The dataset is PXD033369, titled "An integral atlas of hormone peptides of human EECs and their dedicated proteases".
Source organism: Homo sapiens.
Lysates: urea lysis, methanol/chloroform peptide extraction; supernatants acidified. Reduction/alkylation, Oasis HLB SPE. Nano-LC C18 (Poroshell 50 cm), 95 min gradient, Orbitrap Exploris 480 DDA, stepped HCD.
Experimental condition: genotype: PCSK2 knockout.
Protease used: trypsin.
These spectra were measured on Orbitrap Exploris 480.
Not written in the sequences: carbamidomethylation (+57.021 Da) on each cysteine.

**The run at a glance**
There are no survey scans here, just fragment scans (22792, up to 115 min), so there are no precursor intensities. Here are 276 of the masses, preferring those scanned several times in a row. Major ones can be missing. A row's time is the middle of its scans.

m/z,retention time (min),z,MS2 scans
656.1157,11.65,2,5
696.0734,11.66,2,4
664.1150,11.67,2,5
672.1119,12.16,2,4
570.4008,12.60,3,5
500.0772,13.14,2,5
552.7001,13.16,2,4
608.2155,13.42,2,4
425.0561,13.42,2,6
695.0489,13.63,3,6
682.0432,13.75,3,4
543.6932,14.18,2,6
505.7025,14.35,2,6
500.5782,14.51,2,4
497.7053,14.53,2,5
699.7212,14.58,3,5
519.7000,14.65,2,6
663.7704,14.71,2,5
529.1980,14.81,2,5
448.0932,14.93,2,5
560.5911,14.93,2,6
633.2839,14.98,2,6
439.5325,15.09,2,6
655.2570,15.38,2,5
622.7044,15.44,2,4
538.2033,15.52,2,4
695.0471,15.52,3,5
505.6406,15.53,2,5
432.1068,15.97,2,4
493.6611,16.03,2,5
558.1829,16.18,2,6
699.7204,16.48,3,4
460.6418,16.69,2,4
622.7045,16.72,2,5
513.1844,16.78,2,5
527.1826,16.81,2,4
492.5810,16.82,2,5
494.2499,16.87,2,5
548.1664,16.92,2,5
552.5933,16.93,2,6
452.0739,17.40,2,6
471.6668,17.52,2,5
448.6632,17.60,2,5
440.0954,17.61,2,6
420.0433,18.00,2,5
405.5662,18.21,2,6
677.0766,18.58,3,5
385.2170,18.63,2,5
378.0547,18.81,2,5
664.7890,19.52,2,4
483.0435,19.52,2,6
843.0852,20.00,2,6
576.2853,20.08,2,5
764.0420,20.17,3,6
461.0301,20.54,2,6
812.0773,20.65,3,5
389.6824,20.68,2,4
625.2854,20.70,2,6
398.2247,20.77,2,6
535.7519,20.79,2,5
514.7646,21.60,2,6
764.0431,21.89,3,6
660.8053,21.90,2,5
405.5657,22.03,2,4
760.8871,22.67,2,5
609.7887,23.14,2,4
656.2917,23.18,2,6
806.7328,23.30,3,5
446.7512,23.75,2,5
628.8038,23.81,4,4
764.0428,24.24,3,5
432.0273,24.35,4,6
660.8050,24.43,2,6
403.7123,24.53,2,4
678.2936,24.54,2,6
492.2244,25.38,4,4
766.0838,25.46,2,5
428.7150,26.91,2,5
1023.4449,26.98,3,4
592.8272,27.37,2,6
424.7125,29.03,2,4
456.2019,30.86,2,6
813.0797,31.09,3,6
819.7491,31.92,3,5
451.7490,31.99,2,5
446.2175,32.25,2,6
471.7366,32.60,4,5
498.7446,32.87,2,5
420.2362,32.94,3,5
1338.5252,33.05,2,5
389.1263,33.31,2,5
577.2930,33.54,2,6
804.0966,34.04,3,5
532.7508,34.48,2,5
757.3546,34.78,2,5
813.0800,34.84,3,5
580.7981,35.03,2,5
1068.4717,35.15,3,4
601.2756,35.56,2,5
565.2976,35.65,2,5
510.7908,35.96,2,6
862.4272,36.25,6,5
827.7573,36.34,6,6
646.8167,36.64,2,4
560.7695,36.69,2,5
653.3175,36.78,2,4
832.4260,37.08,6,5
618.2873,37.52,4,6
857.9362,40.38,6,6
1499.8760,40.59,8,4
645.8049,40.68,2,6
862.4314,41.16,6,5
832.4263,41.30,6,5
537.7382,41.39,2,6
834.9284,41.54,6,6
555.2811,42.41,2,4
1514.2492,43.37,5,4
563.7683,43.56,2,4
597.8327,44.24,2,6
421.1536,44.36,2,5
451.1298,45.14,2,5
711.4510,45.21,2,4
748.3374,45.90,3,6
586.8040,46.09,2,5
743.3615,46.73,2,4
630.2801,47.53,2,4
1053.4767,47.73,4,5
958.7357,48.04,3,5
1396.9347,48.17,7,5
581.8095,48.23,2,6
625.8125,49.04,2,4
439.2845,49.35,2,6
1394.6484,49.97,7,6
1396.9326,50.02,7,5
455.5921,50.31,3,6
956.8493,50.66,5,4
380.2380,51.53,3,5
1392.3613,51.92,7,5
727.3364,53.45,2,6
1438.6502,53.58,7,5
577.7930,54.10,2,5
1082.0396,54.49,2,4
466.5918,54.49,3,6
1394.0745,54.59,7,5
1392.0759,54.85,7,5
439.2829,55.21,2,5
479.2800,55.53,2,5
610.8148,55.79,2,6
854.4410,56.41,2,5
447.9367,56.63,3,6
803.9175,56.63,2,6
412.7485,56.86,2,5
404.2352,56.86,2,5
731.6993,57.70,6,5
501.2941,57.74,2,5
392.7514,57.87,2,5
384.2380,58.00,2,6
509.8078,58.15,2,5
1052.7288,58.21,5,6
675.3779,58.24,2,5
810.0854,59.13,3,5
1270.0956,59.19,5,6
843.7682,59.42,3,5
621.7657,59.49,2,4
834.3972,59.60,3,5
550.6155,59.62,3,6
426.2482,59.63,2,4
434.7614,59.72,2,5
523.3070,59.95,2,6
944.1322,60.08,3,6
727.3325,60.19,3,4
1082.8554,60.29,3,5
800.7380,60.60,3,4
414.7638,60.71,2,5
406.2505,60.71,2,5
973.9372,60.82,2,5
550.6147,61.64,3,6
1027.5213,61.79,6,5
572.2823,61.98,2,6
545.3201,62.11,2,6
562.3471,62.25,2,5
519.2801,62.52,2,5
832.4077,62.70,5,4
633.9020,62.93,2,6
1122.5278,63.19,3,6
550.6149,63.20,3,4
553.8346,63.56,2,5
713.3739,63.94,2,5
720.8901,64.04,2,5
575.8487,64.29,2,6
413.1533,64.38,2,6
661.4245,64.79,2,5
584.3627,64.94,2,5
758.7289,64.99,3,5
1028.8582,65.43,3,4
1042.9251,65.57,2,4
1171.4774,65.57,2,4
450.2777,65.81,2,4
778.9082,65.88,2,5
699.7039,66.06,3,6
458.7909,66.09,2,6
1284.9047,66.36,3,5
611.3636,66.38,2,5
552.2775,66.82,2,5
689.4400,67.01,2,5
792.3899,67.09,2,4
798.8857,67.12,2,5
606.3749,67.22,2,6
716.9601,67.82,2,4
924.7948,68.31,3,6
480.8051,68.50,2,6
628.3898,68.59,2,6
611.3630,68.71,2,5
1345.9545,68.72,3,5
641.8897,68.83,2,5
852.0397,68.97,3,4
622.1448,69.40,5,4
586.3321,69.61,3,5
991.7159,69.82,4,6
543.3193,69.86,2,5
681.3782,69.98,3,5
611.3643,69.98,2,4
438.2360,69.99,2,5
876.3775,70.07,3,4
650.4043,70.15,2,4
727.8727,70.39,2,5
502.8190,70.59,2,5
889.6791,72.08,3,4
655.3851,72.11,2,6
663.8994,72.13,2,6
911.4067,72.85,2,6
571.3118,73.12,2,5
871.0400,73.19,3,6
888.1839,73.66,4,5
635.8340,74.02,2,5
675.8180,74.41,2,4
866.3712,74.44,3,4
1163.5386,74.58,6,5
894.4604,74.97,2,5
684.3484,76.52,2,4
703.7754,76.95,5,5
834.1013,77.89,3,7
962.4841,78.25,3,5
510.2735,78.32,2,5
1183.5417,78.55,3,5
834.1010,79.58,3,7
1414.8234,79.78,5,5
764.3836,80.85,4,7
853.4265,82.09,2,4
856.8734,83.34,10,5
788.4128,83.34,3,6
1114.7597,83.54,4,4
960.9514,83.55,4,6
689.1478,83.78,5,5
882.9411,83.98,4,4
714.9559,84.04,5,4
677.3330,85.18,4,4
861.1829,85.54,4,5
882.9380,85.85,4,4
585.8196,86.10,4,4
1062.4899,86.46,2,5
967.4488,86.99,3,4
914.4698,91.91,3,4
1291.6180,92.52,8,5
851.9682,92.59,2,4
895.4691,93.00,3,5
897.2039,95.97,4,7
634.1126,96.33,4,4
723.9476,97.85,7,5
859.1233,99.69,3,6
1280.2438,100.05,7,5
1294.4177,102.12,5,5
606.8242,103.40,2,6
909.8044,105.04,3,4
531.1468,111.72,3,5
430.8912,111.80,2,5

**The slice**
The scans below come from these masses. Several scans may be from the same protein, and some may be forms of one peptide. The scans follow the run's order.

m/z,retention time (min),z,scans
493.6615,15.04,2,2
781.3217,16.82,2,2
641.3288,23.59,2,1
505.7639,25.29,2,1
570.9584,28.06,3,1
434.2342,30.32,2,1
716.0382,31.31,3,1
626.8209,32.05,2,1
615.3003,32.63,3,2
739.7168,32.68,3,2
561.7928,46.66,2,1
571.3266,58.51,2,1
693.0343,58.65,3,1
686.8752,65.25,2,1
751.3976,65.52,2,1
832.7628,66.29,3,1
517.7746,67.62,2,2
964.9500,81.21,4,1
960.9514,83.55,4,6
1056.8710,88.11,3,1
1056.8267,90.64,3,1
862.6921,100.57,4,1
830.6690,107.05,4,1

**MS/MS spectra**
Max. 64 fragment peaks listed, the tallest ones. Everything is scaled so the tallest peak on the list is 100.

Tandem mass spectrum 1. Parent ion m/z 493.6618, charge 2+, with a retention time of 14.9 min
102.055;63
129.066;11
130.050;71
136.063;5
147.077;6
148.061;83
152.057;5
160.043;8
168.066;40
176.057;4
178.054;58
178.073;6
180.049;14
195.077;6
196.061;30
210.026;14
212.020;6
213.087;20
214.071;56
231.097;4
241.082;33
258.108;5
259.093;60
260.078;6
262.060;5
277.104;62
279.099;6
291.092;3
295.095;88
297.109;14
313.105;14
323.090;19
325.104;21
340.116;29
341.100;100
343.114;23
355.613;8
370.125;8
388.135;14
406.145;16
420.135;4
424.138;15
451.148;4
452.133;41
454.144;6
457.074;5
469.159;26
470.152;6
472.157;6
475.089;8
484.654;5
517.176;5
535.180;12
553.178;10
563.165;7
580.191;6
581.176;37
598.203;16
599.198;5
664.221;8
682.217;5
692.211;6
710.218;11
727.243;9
Rank 1: unknown

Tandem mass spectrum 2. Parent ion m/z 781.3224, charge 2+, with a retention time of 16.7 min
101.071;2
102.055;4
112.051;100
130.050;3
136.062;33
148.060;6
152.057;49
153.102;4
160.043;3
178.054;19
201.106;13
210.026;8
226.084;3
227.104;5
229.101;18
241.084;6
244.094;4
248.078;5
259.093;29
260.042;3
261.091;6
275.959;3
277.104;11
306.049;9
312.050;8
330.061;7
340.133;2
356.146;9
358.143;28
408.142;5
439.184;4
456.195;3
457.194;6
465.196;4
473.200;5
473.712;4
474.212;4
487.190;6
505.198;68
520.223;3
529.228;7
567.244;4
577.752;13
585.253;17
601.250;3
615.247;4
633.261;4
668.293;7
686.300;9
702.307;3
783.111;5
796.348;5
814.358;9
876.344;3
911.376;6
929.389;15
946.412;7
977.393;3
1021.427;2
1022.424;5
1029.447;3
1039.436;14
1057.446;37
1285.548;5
Rank 1: PEETQTQDQPMEE
Probability: 99%
Protein: Heat shock protein HSP 90-alpha (HSP90AA1, P07900) (or a close relative)
Ion assignments:
y1: 148.060
y2: 277.104
y3: 408.142
y4: 505.198
y5: 633.261
y7: 876.344
y8: 977.393
b2: 227.104
b3: 356.146
b4: 457.194
b5: 585.253
b6: 686.300
b7: 814.358
b8: 929.389
b9: 1057.446
b11: 1285.548
y1-18: 130.050
y2-18: 259.093
y4-18: 487.190
y5-18: 615.247
b4-18: 439.184
b5-18: 567.244
b6-18: 668.293
b7-18: 796.348
b8-18: 911.376
b9-18: 1039.436
a9: 1029.447
int(PM-28): 201.106
int(PM): 229.101
int(QD): 244.094
int(ME): 261.091
int(PME-18): 340.133
int(PME): 358.143
int(QTQD): 473.200
imm Q: 101.071
imm E: 102.055

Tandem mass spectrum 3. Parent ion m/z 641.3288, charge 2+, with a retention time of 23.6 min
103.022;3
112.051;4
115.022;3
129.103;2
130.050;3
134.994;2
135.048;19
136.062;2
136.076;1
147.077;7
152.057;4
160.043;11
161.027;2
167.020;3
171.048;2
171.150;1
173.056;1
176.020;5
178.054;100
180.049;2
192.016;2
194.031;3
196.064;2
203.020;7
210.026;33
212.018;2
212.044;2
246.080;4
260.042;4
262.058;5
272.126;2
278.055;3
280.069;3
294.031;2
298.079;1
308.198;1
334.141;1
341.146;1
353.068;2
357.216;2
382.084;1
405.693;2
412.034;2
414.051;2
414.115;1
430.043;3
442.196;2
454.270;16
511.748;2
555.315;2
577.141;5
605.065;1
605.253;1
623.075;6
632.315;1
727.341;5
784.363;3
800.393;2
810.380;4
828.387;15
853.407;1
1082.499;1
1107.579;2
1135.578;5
Rank 1: DRSPAAETPPLQ
Probability: 85%
Protein: Epidermal growth factor receptor kinase substrate 8-like protein 1 (EPS8L1, Q8TE68)
Ion assignments:
y1: 147.077
y3: 357.216
y4: 454.270
y5: 555.315
b7: 727.341
b8: 828.387
b10(2+): 511.748
b11: 1135.578
y1-17: 130.050
b8-18: 810.380
b8-18(2+): 405.693
a8: 800.393
a11: 1107.579

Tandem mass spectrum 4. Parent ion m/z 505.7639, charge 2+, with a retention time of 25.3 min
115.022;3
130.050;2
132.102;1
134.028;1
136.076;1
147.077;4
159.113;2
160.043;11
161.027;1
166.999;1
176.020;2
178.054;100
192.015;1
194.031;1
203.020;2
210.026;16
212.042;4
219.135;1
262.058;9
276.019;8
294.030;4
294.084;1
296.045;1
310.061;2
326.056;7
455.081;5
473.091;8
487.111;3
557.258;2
Rank 1: SPAAETPPLQ
Probability: 60%
Protein: Epidermal growth factor receptor kinase substrate 8-like protein 1 (EPS8L1, Q8TE68), if the peptide is right
Ion assignments:
y1: 147.077
b6: 557.258
y1-17: 130.050

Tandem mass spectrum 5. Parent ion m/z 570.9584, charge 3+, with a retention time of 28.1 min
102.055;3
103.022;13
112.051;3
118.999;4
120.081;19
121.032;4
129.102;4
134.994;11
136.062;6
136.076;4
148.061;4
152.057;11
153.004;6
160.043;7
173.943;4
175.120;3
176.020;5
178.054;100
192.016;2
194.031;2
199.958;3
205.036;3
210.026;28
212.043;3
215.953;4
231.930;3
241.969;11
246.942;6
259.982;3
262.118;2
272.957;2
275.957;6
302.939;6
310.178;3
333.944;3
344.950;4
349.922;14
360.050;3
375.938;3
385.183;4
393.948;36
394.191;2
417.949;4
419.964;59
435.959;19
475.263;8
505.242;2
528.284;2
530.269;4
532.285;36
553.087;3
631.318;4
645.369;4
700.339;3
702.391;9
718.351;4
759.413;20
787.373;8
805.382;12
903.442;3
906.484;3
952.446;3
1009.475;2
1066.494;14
Rank 1: RQSSATSSFGGLGGGSVR
Probability: 99%
Protein: Keratin, type I cytoskeletal 19 (KRT19, P08727) (or a close relative)
Ion assignments:
y1: 175.120
y5: 475.263
y6: 532.285
y7: 645.369
y8: 702.391
y9: 759.413
y10: 906.484
b5: 530.269
b6: 631.318
b7: 718.351
b8: 805.382
b9: 952.446
b10: 1009.475
b10(2+): 505.242
b11: 1066.494
b7-18: 700.339
b8-18: 787.373
b8-18(2+): 394.191
int(FGG): 262.118
imm F: 120.081

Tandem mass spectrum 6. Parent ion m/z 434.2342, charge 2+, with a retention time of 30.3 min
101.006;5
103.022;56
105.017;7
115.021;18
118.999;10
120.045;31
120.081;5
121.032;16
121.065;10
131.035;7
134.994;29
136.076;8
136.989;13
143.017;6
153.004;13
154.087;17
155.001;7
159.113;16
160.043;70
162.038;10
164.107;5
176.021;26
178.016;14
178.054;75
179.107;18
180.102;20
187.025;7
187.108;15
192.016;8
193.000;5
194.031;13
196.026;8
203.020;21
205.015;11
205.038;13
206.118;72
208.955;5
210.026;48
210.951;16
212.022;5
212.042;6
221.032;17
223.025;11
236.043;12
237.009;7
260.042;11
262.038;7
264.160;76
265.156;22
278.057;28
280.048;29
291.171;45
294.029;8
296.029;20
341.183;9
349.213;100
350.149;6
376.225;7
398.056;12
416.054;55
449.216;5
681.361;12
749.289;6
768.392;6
Rank 1: no peptide assigned

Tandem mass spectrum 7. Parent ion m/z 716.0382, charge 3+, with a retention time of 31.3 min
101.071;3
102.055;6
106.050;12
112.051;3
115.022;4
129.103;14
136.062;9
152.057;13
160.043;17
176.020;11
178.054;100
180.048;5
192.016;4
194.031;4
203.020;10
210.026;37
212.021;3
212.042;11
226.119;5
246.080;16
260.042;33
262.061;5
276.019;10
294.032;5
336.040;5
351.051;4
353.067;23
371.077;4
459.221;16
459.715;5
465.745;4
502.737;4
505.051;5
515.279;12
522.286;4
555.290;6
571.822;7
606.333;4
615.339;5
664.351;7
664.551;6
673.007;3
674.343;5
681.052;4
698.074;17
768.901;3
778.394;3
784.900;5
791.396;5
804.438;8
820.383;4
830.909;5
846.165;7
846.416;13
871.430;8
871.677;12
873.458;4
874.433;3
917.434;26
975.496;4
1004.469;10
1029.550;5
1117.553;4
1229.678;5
Rank 1: VPGPRAPEPQLSPGSDASEVR
Probability: 90%
Protein: Epidermal growth factor receptor kinase substrate 8-like protein 1 (EPS8L1, Q8TE68)
Ion assignments:
y8: 820.383
y9: 917.434
y9(2+): 459.221
y10: 1004.469
y10(2+): 502.737
y11: 1117.553
y19(2+): 975.496
b8: 804.438
b10: 1029.550
b10(2+): 515.279
b11(2+): 571.822
b12: 1229.678
b12(2+): 615.339
b12-18(2+): 606.333
imm Q: 101.071
imm E: 102.055

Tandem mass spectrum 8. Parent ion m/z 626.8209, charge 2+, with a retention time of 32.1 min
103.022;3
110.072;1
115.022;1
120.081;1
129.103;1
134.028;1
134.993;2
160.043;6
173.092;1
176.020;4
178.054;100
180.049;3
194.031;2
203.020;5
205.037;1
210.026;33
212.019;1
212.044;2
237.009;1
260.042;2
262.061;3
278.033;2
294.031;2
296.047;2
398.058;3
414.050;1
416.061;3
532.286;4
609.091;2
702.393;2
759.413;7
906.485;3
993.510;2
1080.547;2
Against scan 5, this peptide measures about 458.23 Da lighter. Recurring here: scan 5's y6, y8, y9 and y10. Shifted by that mass: that scan's b6 to 173.092 (b2 here).
Rank 1: ATSSFGGLGGGSVR
Probability: 90%
Protein: Keratin, type I cytoskeletal 19 (KRT19, P08727) (or a close relative)
Ion assignments:
y6: 532.286
y8: 702.393
y9: 759.413
y10: 906.485
y11: 993.510
y12: 1080.547
b2: 173.092
imm F: 120.081

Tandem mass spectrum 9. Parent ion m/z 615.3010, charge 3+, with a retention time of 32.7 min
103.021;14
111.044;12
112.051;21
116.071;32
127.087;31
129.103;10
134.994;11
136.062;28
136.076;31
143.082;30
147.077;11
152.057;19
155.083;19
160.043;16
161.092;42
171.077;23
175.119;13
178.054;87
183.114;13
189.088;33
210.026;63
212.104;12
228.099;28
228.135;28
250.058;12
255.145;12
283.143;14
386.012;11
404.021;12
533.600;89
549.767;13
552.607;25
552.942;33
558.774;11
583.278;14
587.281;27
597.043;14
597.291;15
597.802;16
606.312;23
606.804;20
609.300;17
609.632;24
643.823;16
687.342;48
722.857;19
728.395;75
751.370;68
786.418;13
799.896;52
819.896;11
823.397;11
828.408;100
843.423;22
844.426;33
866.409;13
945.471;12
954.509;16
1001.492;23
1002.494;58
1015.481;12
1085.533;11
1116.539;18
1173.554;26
Rank 1: STGPGASLGTGYDRKDYV
Probability: 99%
Protein: Claudin-3 (CLDN3, O15551)
Ion assignments:
y8: 1015.481
y9: 1116.539
y9(2+): 558.774
y10: 1173.554
y10(2+): 587.281
y11(2+): 643.823
y12(2+): 687.342
y13(2+): 722.857
y14(2+): 751.370
y15(2+): 799.896
y15(3+): 533.600
y16(2+): 828.408
y16(3+): 552.607
b2: 189.088
y9-18(2+): 549.767
y16-17(2+): 819.896
b2-18: 171.077
b3-18: 228.099
a2: 161.092
precursor-18(3+): 609.300
precursor-17(3+): 609.632
int(GPG): 212.104
int(GPGA): 283.143
imm Y: 136.076
y16(3+) M+1: 552.942

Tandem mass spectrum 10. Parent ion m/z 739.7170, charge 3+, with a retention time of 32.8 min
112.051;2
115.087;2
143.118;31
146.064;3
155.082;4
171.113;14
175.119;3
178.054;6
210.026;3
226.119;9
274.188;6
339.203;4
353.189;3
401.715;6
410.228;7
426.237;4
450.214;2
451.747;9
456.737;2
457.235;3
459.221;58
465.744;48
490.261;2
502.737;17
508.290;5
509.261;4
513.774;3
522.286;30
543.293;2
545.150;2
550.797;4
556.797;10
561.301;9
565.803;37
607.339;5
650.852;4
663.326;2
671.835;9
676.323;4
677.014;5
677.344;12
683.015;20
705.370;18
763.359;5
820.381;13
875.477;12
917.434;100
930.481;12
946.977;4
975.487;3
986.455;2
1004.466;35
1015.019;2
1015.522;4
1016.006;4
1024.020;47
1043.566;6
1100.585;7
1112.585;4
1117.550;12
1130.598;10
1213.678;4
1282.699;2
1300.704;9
Relative to scan 7, the neutral mass is about 71.04 Da heavier. Recurring here: scan 7's y8, y9, y9(2+), y10, y10(2+), y11 and y19(2+). Moved by the same mass, divided by the ion's charge: that scan's b8 to 875.477 (b9 here), b10 to 1100.585 (b11 here), b10(2+) to 550.797 (b11(2+) here), b11(2+) to 607.339 (b12(2+) here), b12 to 1300.704 (b13 here).
Rank 1: AVPGPRAPEPQLSPGSDASEVR
Probability: 99%
Protein: Epidermal growth factor receptor kinase substrate 8-like protein 1 (EPS8L1, Q8TE68)
Ion assignments:
y1: 175.119
y2: 274.188
y4: 490.261
y5: 561.301
y6: 676.323
y7: 763.359
y8: 820.381
y9: 917.434
y9(2+): 459.221
y10: 1004.466
y10(2+): 502.737
y11: 1117.550
y13(2+): 671.835
y18(2+): 946.977
y19(2+): 975.487
y20(2+): 1024.020
y20(3+): 683.015
b2: 171.113
b9: 875.477
b11: 1100.585
b11(2+): 550.797
b12: 1213.678
b12(2+): 607.339
b13: 1300.704
b13(2+): 650.852
y5-18: 543.293
y9-18(2+): 450.214
y10-18: 986.455
y13-17(2+): 663.326
y20-18(2+): 1015.019
b13-18: 1282.699
a2: 143.118
int(PG): 155.082
int(PQ): 226.119
int(PQL): 339.203
int(PQLS): 426.237
y20-18(2+) M+1: 1015.522

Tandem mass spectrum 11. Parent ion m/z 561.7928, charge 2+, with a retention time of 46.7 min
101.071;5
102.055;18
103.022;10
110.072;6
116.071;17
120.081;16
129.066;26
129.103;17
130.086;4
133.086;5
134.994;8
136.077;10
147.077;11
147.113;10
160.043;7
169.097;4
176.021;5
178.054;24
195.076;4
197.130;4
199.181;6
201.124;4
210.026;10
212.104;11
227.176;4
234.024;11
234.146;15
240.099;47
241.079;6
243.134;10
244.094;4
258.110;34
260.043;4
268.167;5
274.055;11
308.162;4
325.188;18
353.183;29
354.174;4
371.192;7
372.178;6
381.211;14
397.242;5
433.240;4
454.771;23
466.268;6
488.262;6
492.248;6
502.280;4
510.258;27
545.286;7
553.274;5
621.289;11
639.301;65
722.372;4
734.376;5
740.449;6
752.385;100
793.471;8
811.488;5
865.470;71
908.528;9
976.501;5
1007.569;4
Rank 1: EQILEEFSK
Probability: 99%
Protein: Heterogeneous nuclear ribonucleoprotein Q (SYNCRIP, O60506)
Ion assignments:
y1: 147.113
y2: 234.146
y3: 381.211
y4: 510.258
y5: 639.301
y6: 752.385
y7: 865.470
y7(2+): 433.240
b2: 258.110
b3: 371.192
y1-18: 129.103
y1-17: 130.086
y4-18: 492.248
y5-18: 621.289
y6-18: 734.376
y8-17: 976.501
y8-18(2+): 488.262
b2-18: 240.099
b2-17: 241.079
b3-18: 353.183
b4-18: 466.268
a1: 102.055
precursor-17(2+): 553.274
int(IL-28): 199.181
int(IL): 227.176
int(LE): 243.134
int(LEE): 372.178
imm Q: 101.071
imm F: 120.081

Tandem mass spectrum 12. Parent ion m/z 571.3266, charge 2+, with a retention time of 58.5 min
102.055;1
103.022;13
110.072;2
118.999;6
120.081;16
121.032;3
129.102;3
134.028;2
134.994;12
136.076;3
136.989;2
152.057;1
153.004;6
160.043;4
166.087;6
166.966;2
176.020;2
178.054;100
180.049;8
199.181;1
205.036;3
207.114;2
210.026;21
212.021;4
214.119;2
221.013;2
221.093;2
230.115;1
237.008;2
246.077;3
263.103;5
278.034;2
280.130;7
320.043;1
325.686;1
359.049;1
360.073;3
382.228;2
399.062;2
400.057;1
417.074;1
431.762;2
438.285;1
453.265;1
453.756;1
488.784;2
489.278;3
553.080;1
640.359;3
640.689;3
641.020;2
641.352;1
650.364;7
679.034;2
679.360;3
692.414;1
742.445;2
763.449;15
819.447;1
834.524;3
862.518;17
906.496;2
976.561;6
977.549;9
Rank 1: APIRPDIVNF
Probability: 98%
Protein: Large ribosomal subunit protein uL4 (RPL4, P36578)
Ion assignments:
y1: 166.087
y2: 280.130
b4: 438.285
b6: 650.364
b6(2+): 325.686
b7: 763.449
b7(2+): 382.228
b8: 862.518
b8(2+): 431.762
b9: 976.561
b9(2+): 488.784
y2-17: 263.103
a8: 834.524
int(PIRPDI): 692.414
imm F: 120.081

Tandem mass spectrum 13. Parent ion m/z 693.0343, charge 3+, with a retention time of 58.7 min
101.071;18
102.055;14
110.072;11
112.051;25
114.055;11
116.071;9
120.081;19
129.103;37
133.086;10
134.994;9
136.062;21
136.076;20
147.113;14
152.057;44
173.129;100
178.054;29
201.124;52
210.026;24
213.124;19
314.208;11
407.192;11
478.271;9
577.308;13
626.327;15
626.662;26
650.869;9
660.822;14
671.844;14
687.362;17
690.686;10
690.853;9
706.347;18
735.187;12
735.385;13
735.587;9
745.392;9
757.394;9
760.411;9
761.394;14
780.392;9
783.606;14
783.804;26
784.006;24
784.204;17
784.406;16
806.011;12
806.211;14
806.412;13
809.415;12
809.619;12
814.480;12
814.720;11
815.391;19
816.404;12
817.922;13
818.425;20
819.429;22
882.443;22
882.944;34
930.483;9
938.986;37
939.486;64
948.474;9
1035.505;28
Rank 1: SLLEDKEKVSELEAVMEK
Probability: 99%
Protein: Epidermal growth factor receptor kinase substrate 8-like protein 1 (EPS8L1, Q8TE68)
Ion assignments:
y1: 147.113
y5: 577.308
y6: 706.347
y7: 819.429
y8: 948.474
y9: 1035.505
y13(2+): 760.411
y14(2+): 817.922
y15(2+): 882.443
y16(2+): 938.986
y16(3+): 626.327
b2: 201.124
b3: 314.208
y1-18: 129.103
y14-17(2+): 809.415
a2: 173.129
precursor-17(3+): 687.362
imm E: 102.055
y16(3+) M+1: 626.662
y14(2+) M+1: 818.425
y15(2+) M+1: 882.944
y16(2+) M+1: 939.486

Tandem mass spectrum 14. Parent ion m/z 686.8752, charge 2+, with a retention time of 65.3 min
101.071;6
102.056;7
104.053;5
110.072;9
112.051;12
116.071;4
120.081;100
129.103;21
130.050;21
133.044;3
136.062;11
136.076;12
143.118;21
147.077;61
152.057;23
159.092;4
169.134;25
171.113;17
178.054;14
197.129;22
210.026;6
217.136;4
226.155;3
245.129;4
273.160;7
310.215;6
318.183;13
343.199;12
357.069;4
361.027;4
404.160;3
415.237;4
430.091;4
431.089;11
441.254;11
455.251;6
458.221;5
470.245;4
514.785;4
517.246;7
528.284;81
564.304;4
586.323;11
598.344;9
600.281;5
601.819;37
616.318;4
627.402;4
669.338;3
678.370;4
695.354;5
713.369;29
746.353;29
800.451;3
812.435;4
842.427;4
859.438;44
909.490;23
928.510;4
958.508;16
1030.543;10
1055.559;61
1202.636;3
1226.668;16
Rank 1: GIFPVLCKDPVQ
Probability: 99%
Protein: Pyruvate kinase PKM (PKM, P14618)
Ion assignments:
y1: 147.077
y3: 343.199
y4: 458.221
y5: 586.323
y6: 746.353
y7: 859.438
y8: 958.508
y9: 1055.559
y9(2+): 528.284
y10: 1202.636
y10(2+): 601.819
b2: 171.113
b3: 318.183
b4: 415.237
b9: 1030.543
b10(2+): 564.304
b11: 1226.668
y1-17: 130.050
a2: 143.118
int(PV-28): 169.134
int(PV): 197.129
int(FP-28): 217.136
int(FP): 245.129
int(PVL): 310.215
int(CKD): 404.160
int(PVLC): 470.245
int(LCKD): 517.246
int(PVLCK): 598.344
int(PVLCKD): 713.369
imm Q: 101.071
imm F: 120.081
imm C(cam): 133.044

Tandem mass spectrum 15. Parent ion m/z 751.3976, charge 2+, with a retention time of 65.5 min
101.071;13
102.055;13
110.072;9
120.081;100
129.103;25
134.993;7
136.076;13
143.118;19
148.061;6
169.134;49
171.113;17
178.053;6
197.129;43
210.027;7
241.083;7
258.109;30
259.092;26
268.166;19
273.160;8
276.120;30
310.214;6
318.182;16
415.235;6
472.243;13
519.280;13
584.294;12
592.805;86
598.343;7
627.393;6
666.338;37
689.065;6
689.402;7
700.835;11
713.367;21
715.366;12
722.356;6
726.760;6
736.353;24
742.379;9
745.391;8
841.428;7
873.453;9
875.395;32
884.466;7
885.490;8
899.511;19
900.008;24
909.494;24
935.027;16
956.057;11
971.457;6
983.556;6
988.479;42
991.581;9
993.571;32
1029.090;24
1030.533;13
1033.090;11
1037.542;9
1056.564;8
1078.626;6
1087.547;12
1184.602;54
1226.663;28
Against scan 14, the neutral mass is about 129.04 Da heavier. The peaks in common include that scan's b2, b3, b4, b9 and b11. Moved by the same mass: scan 14's y1 to 276.120 (y2 here), y3 to 472.243 (y4 here), y5 to 715.366 (y6 here), y6 to 875.395 (y7 here), y7 to 988.479 (y8 here).
Rank 1: GIFPVLCKDPVQE
Probability: 99%
Protein: Pyruvate kinase PKM (PKM, P14618)
Ion assignments:
y1: 148.061
y2: 276.120
y4: 472.243
y6: 715.366
y7: 875.395
y8: 988.479
y9: 1087.547
y10: 1184.602
y10(2+): 592.805
y11(2+): 666.338
b2: 171.113
b3: 318.182
b4: 415.235
b6: 627.393
b9: 1030.533
b11: 1226.663
y2-18: 258.109
y2-17: 259.092
y8-17: 971.457
y10-17(2+): 584.294
a2: 143.118
int(PV-28): 169.134
int(PV): 197.129
int(PVL): 310.214
int(PVLCK): 598.343
int(PVLCKD): 713.367
imm Q: 101.071
imm E: 102.055
imm F: 120.081

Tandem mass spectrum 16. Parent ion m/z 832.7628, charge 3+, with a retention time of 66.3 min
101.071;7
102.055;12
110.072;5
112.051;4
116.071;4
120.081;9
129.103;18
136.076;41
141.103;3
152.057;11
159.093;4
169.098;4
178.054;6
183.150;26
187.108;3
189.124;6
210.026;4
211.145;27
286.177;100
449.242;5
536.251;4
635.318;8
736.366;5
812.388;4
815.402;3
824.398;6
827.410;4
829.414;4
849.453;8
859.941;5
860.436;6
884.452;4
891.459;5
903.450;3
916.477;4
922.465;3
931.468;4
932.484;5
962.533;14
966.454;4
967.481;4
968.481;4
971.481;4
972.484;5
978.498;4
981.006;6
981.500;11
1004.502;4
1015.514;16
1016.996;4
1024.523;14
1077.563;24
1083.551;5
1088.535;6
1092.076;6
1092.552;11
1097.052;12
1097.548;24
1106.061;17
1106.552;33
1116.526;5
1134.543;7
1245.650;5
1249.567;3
Rank 1: VSPDHVTLLDPASKEELESYPLG
Probability: 99%
Protein: Epidermal growth factor receptor kinase substrate 8-like protein 1 (EPS8L1, Q8TE68)
Ion assignments:
y2: 189.124
y3: 286.177
y4: 449.242
y15(2+): 824.398
y17(2+): 931.468
b2: 187.108
b5: 536.251
b6: 635.318
b7: 736.366
b8: 849.453
b9: 962.533
b10: 1077.563
b12: 1245.650
b16(2+): 859.941
b17(2+): 916.477
b18(2+): 981.006
b19(2+): 1024.523
b20(2+): 1106.061
y15-18(2+): 815.402
y17-18(2+): 922.465
b2-18: 169.098
b18-17(2+): 972.484
b19-18(2+): 1015.514
b20-18(2+): 1097.052
b20-17(2+): 1097.548
int(PL-28): 183.150
int(PL): 211.145
imm E: 102.055
imm H: 110.072
imm Y: 136.076
b16(2+) M+1: 860.436
b18(2+) M+1: 981.500

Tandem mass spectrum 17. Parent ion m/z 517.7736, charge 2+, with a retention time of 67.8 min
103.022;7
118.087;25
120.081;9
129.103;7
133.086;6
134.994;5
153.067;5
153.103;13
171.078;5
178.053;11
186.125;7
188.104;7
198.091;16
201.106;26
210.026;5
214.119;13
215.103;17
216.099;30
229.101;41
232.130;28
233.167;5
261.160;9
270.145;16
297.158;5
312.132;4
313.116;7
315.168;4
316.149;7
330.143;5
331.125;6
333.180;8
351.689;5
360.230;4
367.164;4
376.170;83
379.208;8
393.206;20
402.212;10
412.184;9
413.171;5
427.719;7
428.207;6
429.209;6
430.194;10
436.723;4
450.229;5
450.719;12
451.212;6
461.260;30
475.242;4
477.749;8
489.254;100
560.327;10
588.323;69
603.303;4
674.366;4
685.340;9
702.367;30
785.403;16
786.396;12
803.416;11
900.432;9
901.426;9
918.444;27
Rank 1: PMFIVNTNV
Probability: 99%
Protein: Macrophage migration inhibitory factor (MIF, P14174)
Ion assignments:
y1: 118.087
y2: 232.130
y3: 333.180
b2: 229.101
b3: 376.170
b4: 489.254
b5: 588.323
b6: 702.367
b7: 803.416
y2-18: 214.119
y2-17: 215.103
y3-18: 315.168
y3-17: 316.149
y4-18: 429.209
y4-17: 430.194
b6-17: 685.340
b7-18: 785.403
b8-17: 900.432
a2: 201.106
a4: 461.260
a5: 560.327
int(NT-28): 188.104
int(NT): 216.099
int(FI-28): 233.167
int(FI): 261.160
int(NTN-18): 312.132
int(NTN): 330.143
int(FIV): 360.230
imm F: 120.081

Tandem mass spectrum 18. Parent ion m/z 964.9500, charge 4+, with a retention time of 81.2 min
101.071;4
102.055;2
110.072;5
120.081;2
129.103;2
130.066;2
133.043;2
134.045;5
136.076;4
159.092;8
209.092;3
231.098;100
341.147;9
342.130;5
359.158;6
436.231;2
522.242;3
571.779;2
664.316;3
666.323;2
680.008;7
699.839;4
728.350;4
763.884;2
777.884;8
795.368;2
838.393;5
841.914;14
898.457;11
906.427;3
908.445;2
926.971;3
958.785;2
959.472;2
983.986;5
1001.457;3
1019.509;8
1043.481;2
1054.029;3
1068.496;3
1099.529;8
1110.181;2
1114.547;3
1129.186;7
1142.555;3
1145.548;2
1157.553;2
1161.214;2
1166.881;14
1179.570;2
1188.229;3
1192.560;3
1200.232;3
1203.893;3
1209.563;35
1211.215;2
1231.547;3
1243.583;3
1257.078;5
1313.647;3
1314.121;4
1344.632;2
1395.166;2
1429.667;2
Rank 1: M(ox)RECISIHVGQAGVQIGNACWELYCLEHGIQPD
Probability: 98%
Protein: Tubulin alpha-1B chain (TUBA1B, P68363) (or a close relative)
Ion assignments:
y1: 134.045
y2: 231.098
y3: 359.158
y6: 666.323
y7: 795.368
y8: 908.445
y10: 1231.547
y11: 1344.632
b7: 906.427
b8: 1043.481
b8(2+): 522.242
b9: 1142.555
b9(2+): 571.779
b11(2+): 664.316
b12(2+): 699.839
b13(2+): 728.350
b14(2+): 777.884
b15(2+): 841.914
b16(2+): 898.457
b17(2+): 926.971
b18(2+): 983.986
b19(2+): 1019.509
b19(3+): 680.008
b20(2+): 1099.529
b21(2+): 1192.560
b22(2+): 1257.078
b22(3+): 838.393
b24(2+): 1395.166
b28(3+): 1110.181
b29(3+): 1129.186
b30(3+): 1166.881
b31(3+): 1209.563
y3-18: 341.147
y3-17: 342.130
int(HGIQ): 436.231
imm Q: 101.071
imm E: 102.055
imm H: 110.072
imm C(cam): 133.043
imm Y: 136.076
imm W: 159.092

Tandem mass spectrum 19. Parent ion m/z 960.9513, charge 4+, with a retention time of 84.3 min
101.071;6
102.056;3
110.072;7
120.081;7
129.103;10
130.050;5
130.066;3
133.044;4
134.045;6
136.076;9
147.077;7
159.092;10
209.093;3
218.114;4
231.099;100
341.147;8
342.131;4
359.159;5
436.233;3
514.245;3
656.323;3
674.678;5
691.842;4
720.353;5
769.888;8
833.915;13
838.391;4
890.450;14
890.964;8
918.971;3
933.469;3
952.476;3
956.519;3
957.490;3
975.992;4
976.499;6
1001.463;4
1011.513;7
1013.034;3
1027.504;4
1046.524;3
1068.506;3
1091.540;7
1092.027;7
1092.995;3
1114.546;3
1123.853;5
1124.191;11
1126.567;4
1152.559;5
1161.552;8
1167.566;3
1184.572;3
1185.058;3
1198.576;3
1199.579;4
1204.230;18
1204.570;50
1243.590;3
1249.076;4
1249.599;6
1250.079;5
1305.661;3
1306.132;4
Relative to scan 18, the neutral mass is about 15.99 Da lighter. Recurring here: that scan's y1, y2 and y3. Moved by the same mass, divided by the ion's charge: that scan's b8(2+) to 514.245, b9 to 1126.567, b11(2+) to 656.323, b12(2+) to 691.842, b13(2+) to 720.353.
Rank 1: MRECISIHVGQAGVQIGNACWELYCLEHGIQPD
Probability: 99%
Protein: Tubulin alpha-1B chain (TUBA1B, P68363) (or a close relative)
Ion assignments:
y1: 134.045
y2: 231.099
y3: 359.159
b8(2+): 514.245
b9: 1126.567
b11(2+): 656.323
b12(2+): 691.842
b13(2+): 720.353
b14(2+): 769.888
b15(2+): 833.915
b16(2+): 890.450
b17(2+): 918.971
b18(2+): 975.992
b19(2+): 1011.513
b19(3+): 674.678
b20(2+): 1091.540
b21(2+): 1184.572
b22(2+): 1249.076
b29(3+): 1123.853
b30(3+): 1161.552
b31(3+): 1204.230
y3-18: 341.147
y3-17: 342.131
int(HGIQ): 436.233
imm Q: 101.071
imm E: 102.056
imm H: 110.072
imm C(cam): 133.044
imm Y: 136.076
imm W: 159.092
b18(2+) M+1: 976.499
b29(3+) M+1: 1124.191
b31(3+) M+1: 1204.570

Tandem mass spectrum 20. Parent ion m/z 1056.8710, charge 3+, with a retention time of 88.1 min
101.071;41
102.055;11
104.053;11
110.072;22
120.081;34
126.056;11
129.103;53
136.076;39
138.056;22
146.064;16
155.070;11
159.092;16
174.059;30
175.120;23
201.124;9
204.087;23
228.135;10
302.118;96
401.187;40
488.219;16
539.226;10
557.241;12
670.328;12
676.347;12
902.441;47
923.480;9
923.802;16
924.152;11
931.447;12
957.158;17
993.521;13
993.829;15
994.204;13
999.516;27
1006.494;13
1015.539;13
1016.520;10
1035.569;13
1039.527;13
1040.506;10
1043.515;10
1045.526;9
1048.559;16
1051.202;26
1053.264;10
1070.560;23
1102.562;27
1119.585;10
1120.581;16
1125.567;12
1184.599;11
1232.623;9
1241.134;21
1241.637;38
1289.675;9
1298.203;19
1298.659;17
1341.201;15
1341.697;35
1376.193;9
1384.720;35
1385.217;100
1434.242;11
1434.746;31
Rank 1: (ac)-MQVSSLNEVKIYSLSCGKSLPEWLSDR
Probability: 90%
Protein: Nucleolar protein 10 (NOL10, Q9BSC4)
Ion assignments:
y1: 175.120
y5: 676.347
y7: 902.441
y8: 1015.539
y9: 1102.562
y19(2+): 1119.585
y21(2+): 1241.134
y23(2+): 1341.201
y24(2+): 1384.720
y24(3+): 923.480
y25(2+): 1434.242
b1: 174.059
b2: 302.118
b3: 401.187
b4: 488.219
b12: 1434.746
y21-17(2+): 1232.623
y24-17(2+): 1376.193
b5-18: 557.241
b6-18: 670.328
b20-17(2+): 1125.567
a1: 146.064
precursor-17(3+): 1051.202
int(SL): 201.124
int(QV): 228.135
imm Q: 101.071
imm E: 102.055
imm M: 104.053
imm Y: 136.076
imm W: 159.092
y21(2+) M+1: 1241.637
y23(2+) M+1: 1341.697
y24(2+) M+1: 1385.217

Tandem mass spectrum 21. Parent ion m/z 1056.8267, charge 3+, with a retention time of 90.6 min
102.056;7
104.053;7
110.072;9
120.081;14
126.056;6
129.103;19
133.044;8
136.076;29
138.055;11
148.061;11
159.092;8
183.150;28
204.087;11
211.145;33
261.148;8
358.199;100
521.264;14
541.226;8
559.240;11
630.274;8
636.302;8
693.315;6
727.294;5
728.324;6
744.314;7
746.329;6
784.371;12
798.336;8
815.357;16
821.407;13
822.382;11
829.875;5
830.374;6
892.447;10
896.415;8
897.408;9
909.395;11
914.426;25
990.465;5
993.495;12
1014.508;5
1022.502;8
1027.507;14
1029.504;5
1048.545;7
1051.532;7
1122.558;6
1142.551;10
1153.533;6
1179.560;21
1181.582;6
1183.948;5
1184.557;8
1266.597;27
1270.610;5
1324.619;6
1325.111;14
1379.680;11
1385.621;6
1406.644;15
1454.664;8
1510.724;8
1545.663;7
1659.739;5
Rank 1: AEGSDVANAVLDGADCIMLSGETAKGDYPLE
Probability: 99%
Protein: Pyruvate kinase PKM (PKM, P14618)
Ion assignments:
y1: 148.061
y2: 261.148
y3: 358.199
y4: 521.264
y6: 693.315
y7: 821.407
y8: 892.447
y9: 993.495
y11: 1179.560
y12: 1266.597
y13: 1379.680
y14: 1510.724
b6: 559.240
b7: 630.274
b8: 744.314
b9: 815.357
b10: 914.426
b11: 1027.507
b12: 1142.551
b14: 1270.610
b15: 1385.621
b16: 1545.663
b27(2+): 1324.619
b29(2+): 1454.664
b6-18: 541.226
b8-17: 727.294
b9-17: 798.336
b10-18: 896.415
b10-17: 897.408
int(PL-28): 183.150
int(PL): 211.145
imm E: 102.056
imm M: 104.053
imm C(cam): 133.044
imm Y: 136.076
b27(2+) M+1: 1325.111

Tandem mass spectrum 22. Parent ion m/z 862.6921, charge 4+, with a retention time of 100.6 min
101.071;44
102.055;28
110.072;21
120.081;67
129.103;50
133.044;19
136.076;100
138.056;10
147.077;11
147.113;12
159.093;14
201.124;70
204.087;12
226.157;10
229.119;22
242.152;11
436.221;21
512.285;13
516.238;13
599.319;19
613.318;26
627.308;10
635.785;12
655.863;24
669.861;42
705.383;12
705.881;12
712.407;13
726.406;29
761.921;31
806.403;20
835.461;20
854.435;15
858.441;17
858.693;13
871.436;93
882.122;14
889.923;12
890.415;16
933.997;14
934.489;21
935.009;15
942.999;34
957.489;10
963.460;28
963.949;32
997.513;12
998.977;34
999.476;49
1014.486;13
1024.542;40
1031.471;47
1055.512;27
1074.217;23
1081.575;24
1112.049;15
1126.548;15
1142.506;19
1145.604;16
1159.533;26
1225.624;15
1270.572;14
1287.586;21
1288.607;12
Rank 1: DLGEEHFKGLVLIAFSQYLQQCPFDEHVK
Probability: 99%
Protein: Albumin (ALB, P02769, Bos taurus), a common contaminant
Ion assignments:
y1: 147.113
y4: 512.285
y5: 627.308
y7: 871.436
y7(2+): 436.221
y8: 1031.471
y8(2+): 516.238
y9: 1159.533
y10: 1287.586
y14(2+): 889.923
y15(2+): 963.460
y16(2+): 998.977
y17(2+): 1055.512
y18(2+): 1112.049
b2: 229.119
b10: 1126.548
b11: 1225.624
b11(2+): 613.318
b12(2+): 669.861
b13(2+): 726.406
b14(2+): 761.921
b15(2+): 835.461
b17(2+): 942.999
b18(2+): 1024.542
y1-18: 129.103
y9-17: 1142.506
y10-17: 1270.572
y10-17(2+): 635.785
b17-18(2+): 933.997
b17-17(2+): 934.489
a2: 201.124
precursor-17(4+): 858.441
int(LQ): 242.152
imm Q: 101.071
imm E: 102.055
imm H: 110.072
imm F: 120.081
imm C(cam): 133.044
imm Y: 136.076
precursor-17(4+) M+1: 858.693
y16(2+) M+1: 999.476

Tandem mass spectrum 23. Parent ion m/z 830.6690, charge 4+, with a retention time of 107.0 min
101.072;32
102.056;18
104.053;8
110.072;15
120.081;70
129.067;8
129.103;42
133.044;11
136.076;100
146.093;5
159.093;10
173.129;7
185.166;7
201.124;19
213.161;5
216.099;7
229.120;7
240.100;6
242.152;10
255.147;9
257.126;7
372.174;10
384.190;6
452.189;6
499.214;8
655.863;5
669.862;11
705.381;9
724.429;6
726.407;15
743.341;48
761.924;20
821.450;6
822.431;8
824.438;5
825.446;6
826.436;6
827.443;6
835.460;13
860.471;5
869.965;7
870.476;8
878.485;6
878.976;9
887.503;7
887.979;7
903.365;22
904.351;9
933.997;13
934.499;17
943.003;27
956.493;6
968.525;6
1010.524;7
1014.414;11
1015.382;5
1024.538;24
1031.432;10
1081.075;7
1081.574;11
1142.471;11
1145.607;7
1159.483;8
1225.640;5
Against scan 22, the neutral mass is about 128.09 Da lighter. Recurring here: that scan's b2, b11, b12(2+), b13(2+), b14(2+), b15(2+), b17(2+) and b18(2+). Moved by the same mass, divided by the ion's charge: that scan's y4 to 384.190 (y3 here), y5 to 499.214 (y4 here), y7 to 743.341 (y6 here), y7(2+) to 372.174 (y6(2+) here), y8 to 903.365 (y7 here).
Rank 1: DLGEEHFKGLVLIAFSQYLQQCPFDEHV
Probability: 99%
Protein: Albumin (ALB, P02769, Bos taurus), a common contaminant
Ion assignments:
y2: 255.147
y3: 384.190
y4: 499.214
y6: 743.341
y6(2+): 372.174
y7: 903.365
y7(2+): 452.189
y8: 1031.432
y9: 1159.483
b2: 229.120
b11: 1225.640
b12(2+): 669.862
b13(2+): 726.407
b14(2+): 761.924
b15(2+): 835.460
b16(2+): 878.976
b17(2+): 943.003
b18(2+): 1024.538
b19(2+): 1081.075
y8-17: 1014.414
y9-17: 1142.471
b16-18(2+): 869.965
b17-18(2+): 933.997
b17-17(2+): 934.499
a2: 201.124
int(LV-28): 185.166
int(LV): 213.161
int(SQ): 216.099
int(LQ): 242.152
int(QQ): 257.126
imm Q: 101.072
imm E: 102.056
imm H: 110.072
imm F: 120.081
imm C(cam): 133.044
imm Y: 136.076
b19(2+) M+1: 1081.574

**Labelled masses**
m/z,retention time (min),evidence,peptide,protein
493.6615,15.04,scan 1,unassigned,-
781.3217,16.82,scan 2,PEETQTQDQPMEE,HSP90AA1 (or a close relative)
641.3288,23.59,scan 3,DRSPAAETPPLQ,EPS8L1
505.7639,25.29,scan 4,SPAAETPPLQ (uncertain),"EPS8L1, if the peptide is right"
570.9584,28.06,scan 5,RQSSATSSFGGLGGGSVR,KRT19 (or a close relative)
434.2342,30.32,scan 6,unassigned,-
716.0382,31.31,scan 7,VPGPRAPEPQLSPGSDASEVR,EPS8L1
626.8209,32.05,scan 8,ATSSFGGLGGGSVR,KRT19 (or a close relative)
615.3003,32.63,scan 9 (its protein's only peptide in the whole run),STGPGASLGTGYDRKDYV,CLDN3 (rests on one peptide)
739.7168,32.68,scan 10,AVPGPRAPEPQLSPGSDASEVR,EPS8L1
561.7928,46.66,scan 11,EQILEEFSK,SYNCRIP
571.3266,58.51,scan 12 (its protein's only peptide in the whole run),APIRPDIVNF,RPL4 (rests on one peptide)
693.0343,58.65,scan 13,SLLEDKEKVSELEAVMEK,EPS8L1
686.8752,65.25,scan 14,GIFPVLCKDPVQ,PKM
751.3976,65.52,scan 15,GIFPVLCKDPVQE,PKM
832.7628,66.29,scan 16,VSPDHVTLLDPASKEELESYPLG,EPS8L1
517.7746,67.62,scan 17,PMFIVNTNV,MIF
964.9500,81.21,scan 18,M(ox)RECISIHVGQAGVQIGNACWELYCLEHGIQPD,TUBA1B (or a close relative)
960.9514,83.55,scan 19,MRECISIHVGQAGVQIGNACWELYCLEHGIQPD,TUBA1B (or a close relative)
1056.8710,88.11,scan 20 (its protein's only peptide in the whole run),(ac)-MQVSSLNEVKIYSLSCGKSLPEWLSDR,NOL10 (rests on one peptide)
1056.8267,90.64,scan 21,AEGSDVANAVLDGADCIMLSGETAKGDYPLE,PKM
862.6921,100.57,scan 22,DLGEEHFKGLVLIAFSQYLQQCPFDEHVK,"ALB of Bos taurus, a contaminant"
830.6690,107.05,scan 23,DLGEEHFKGLVLIAFSQYLQQCPFDEHV,"ALB of Bos taurus, a contaminant"

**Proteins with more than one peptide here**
- Scans 3, 7, 10, 13 and 16: 5 peptides of Epidermal growth factor receptor kinase substrate 8-like protein 1 (EPS8L1, Q8TE68). These scans cover residues 80-102, 180-191, 619-640 and 692-709 of its 723 residues. Scan 4 may belong here too.
- Scans 5 and 8: 2 peptides of Keratin, type I cytoskeletal 19 (KRT19, P08727). These scans cover residues 7-24 of its 400 residues.
- Scans 14, 15 and 21: 3 peptides of Pyruvate kinase PKM (PKM, P14618). These scans cover residues 343-373 and 468-480 of its 531 residues.
- Scans 22 and 23: 2 peptides of Albumin (ALB, P02769, Bos taurus), a common contaminant. These scans cover residues 37-65 of its 607 residues.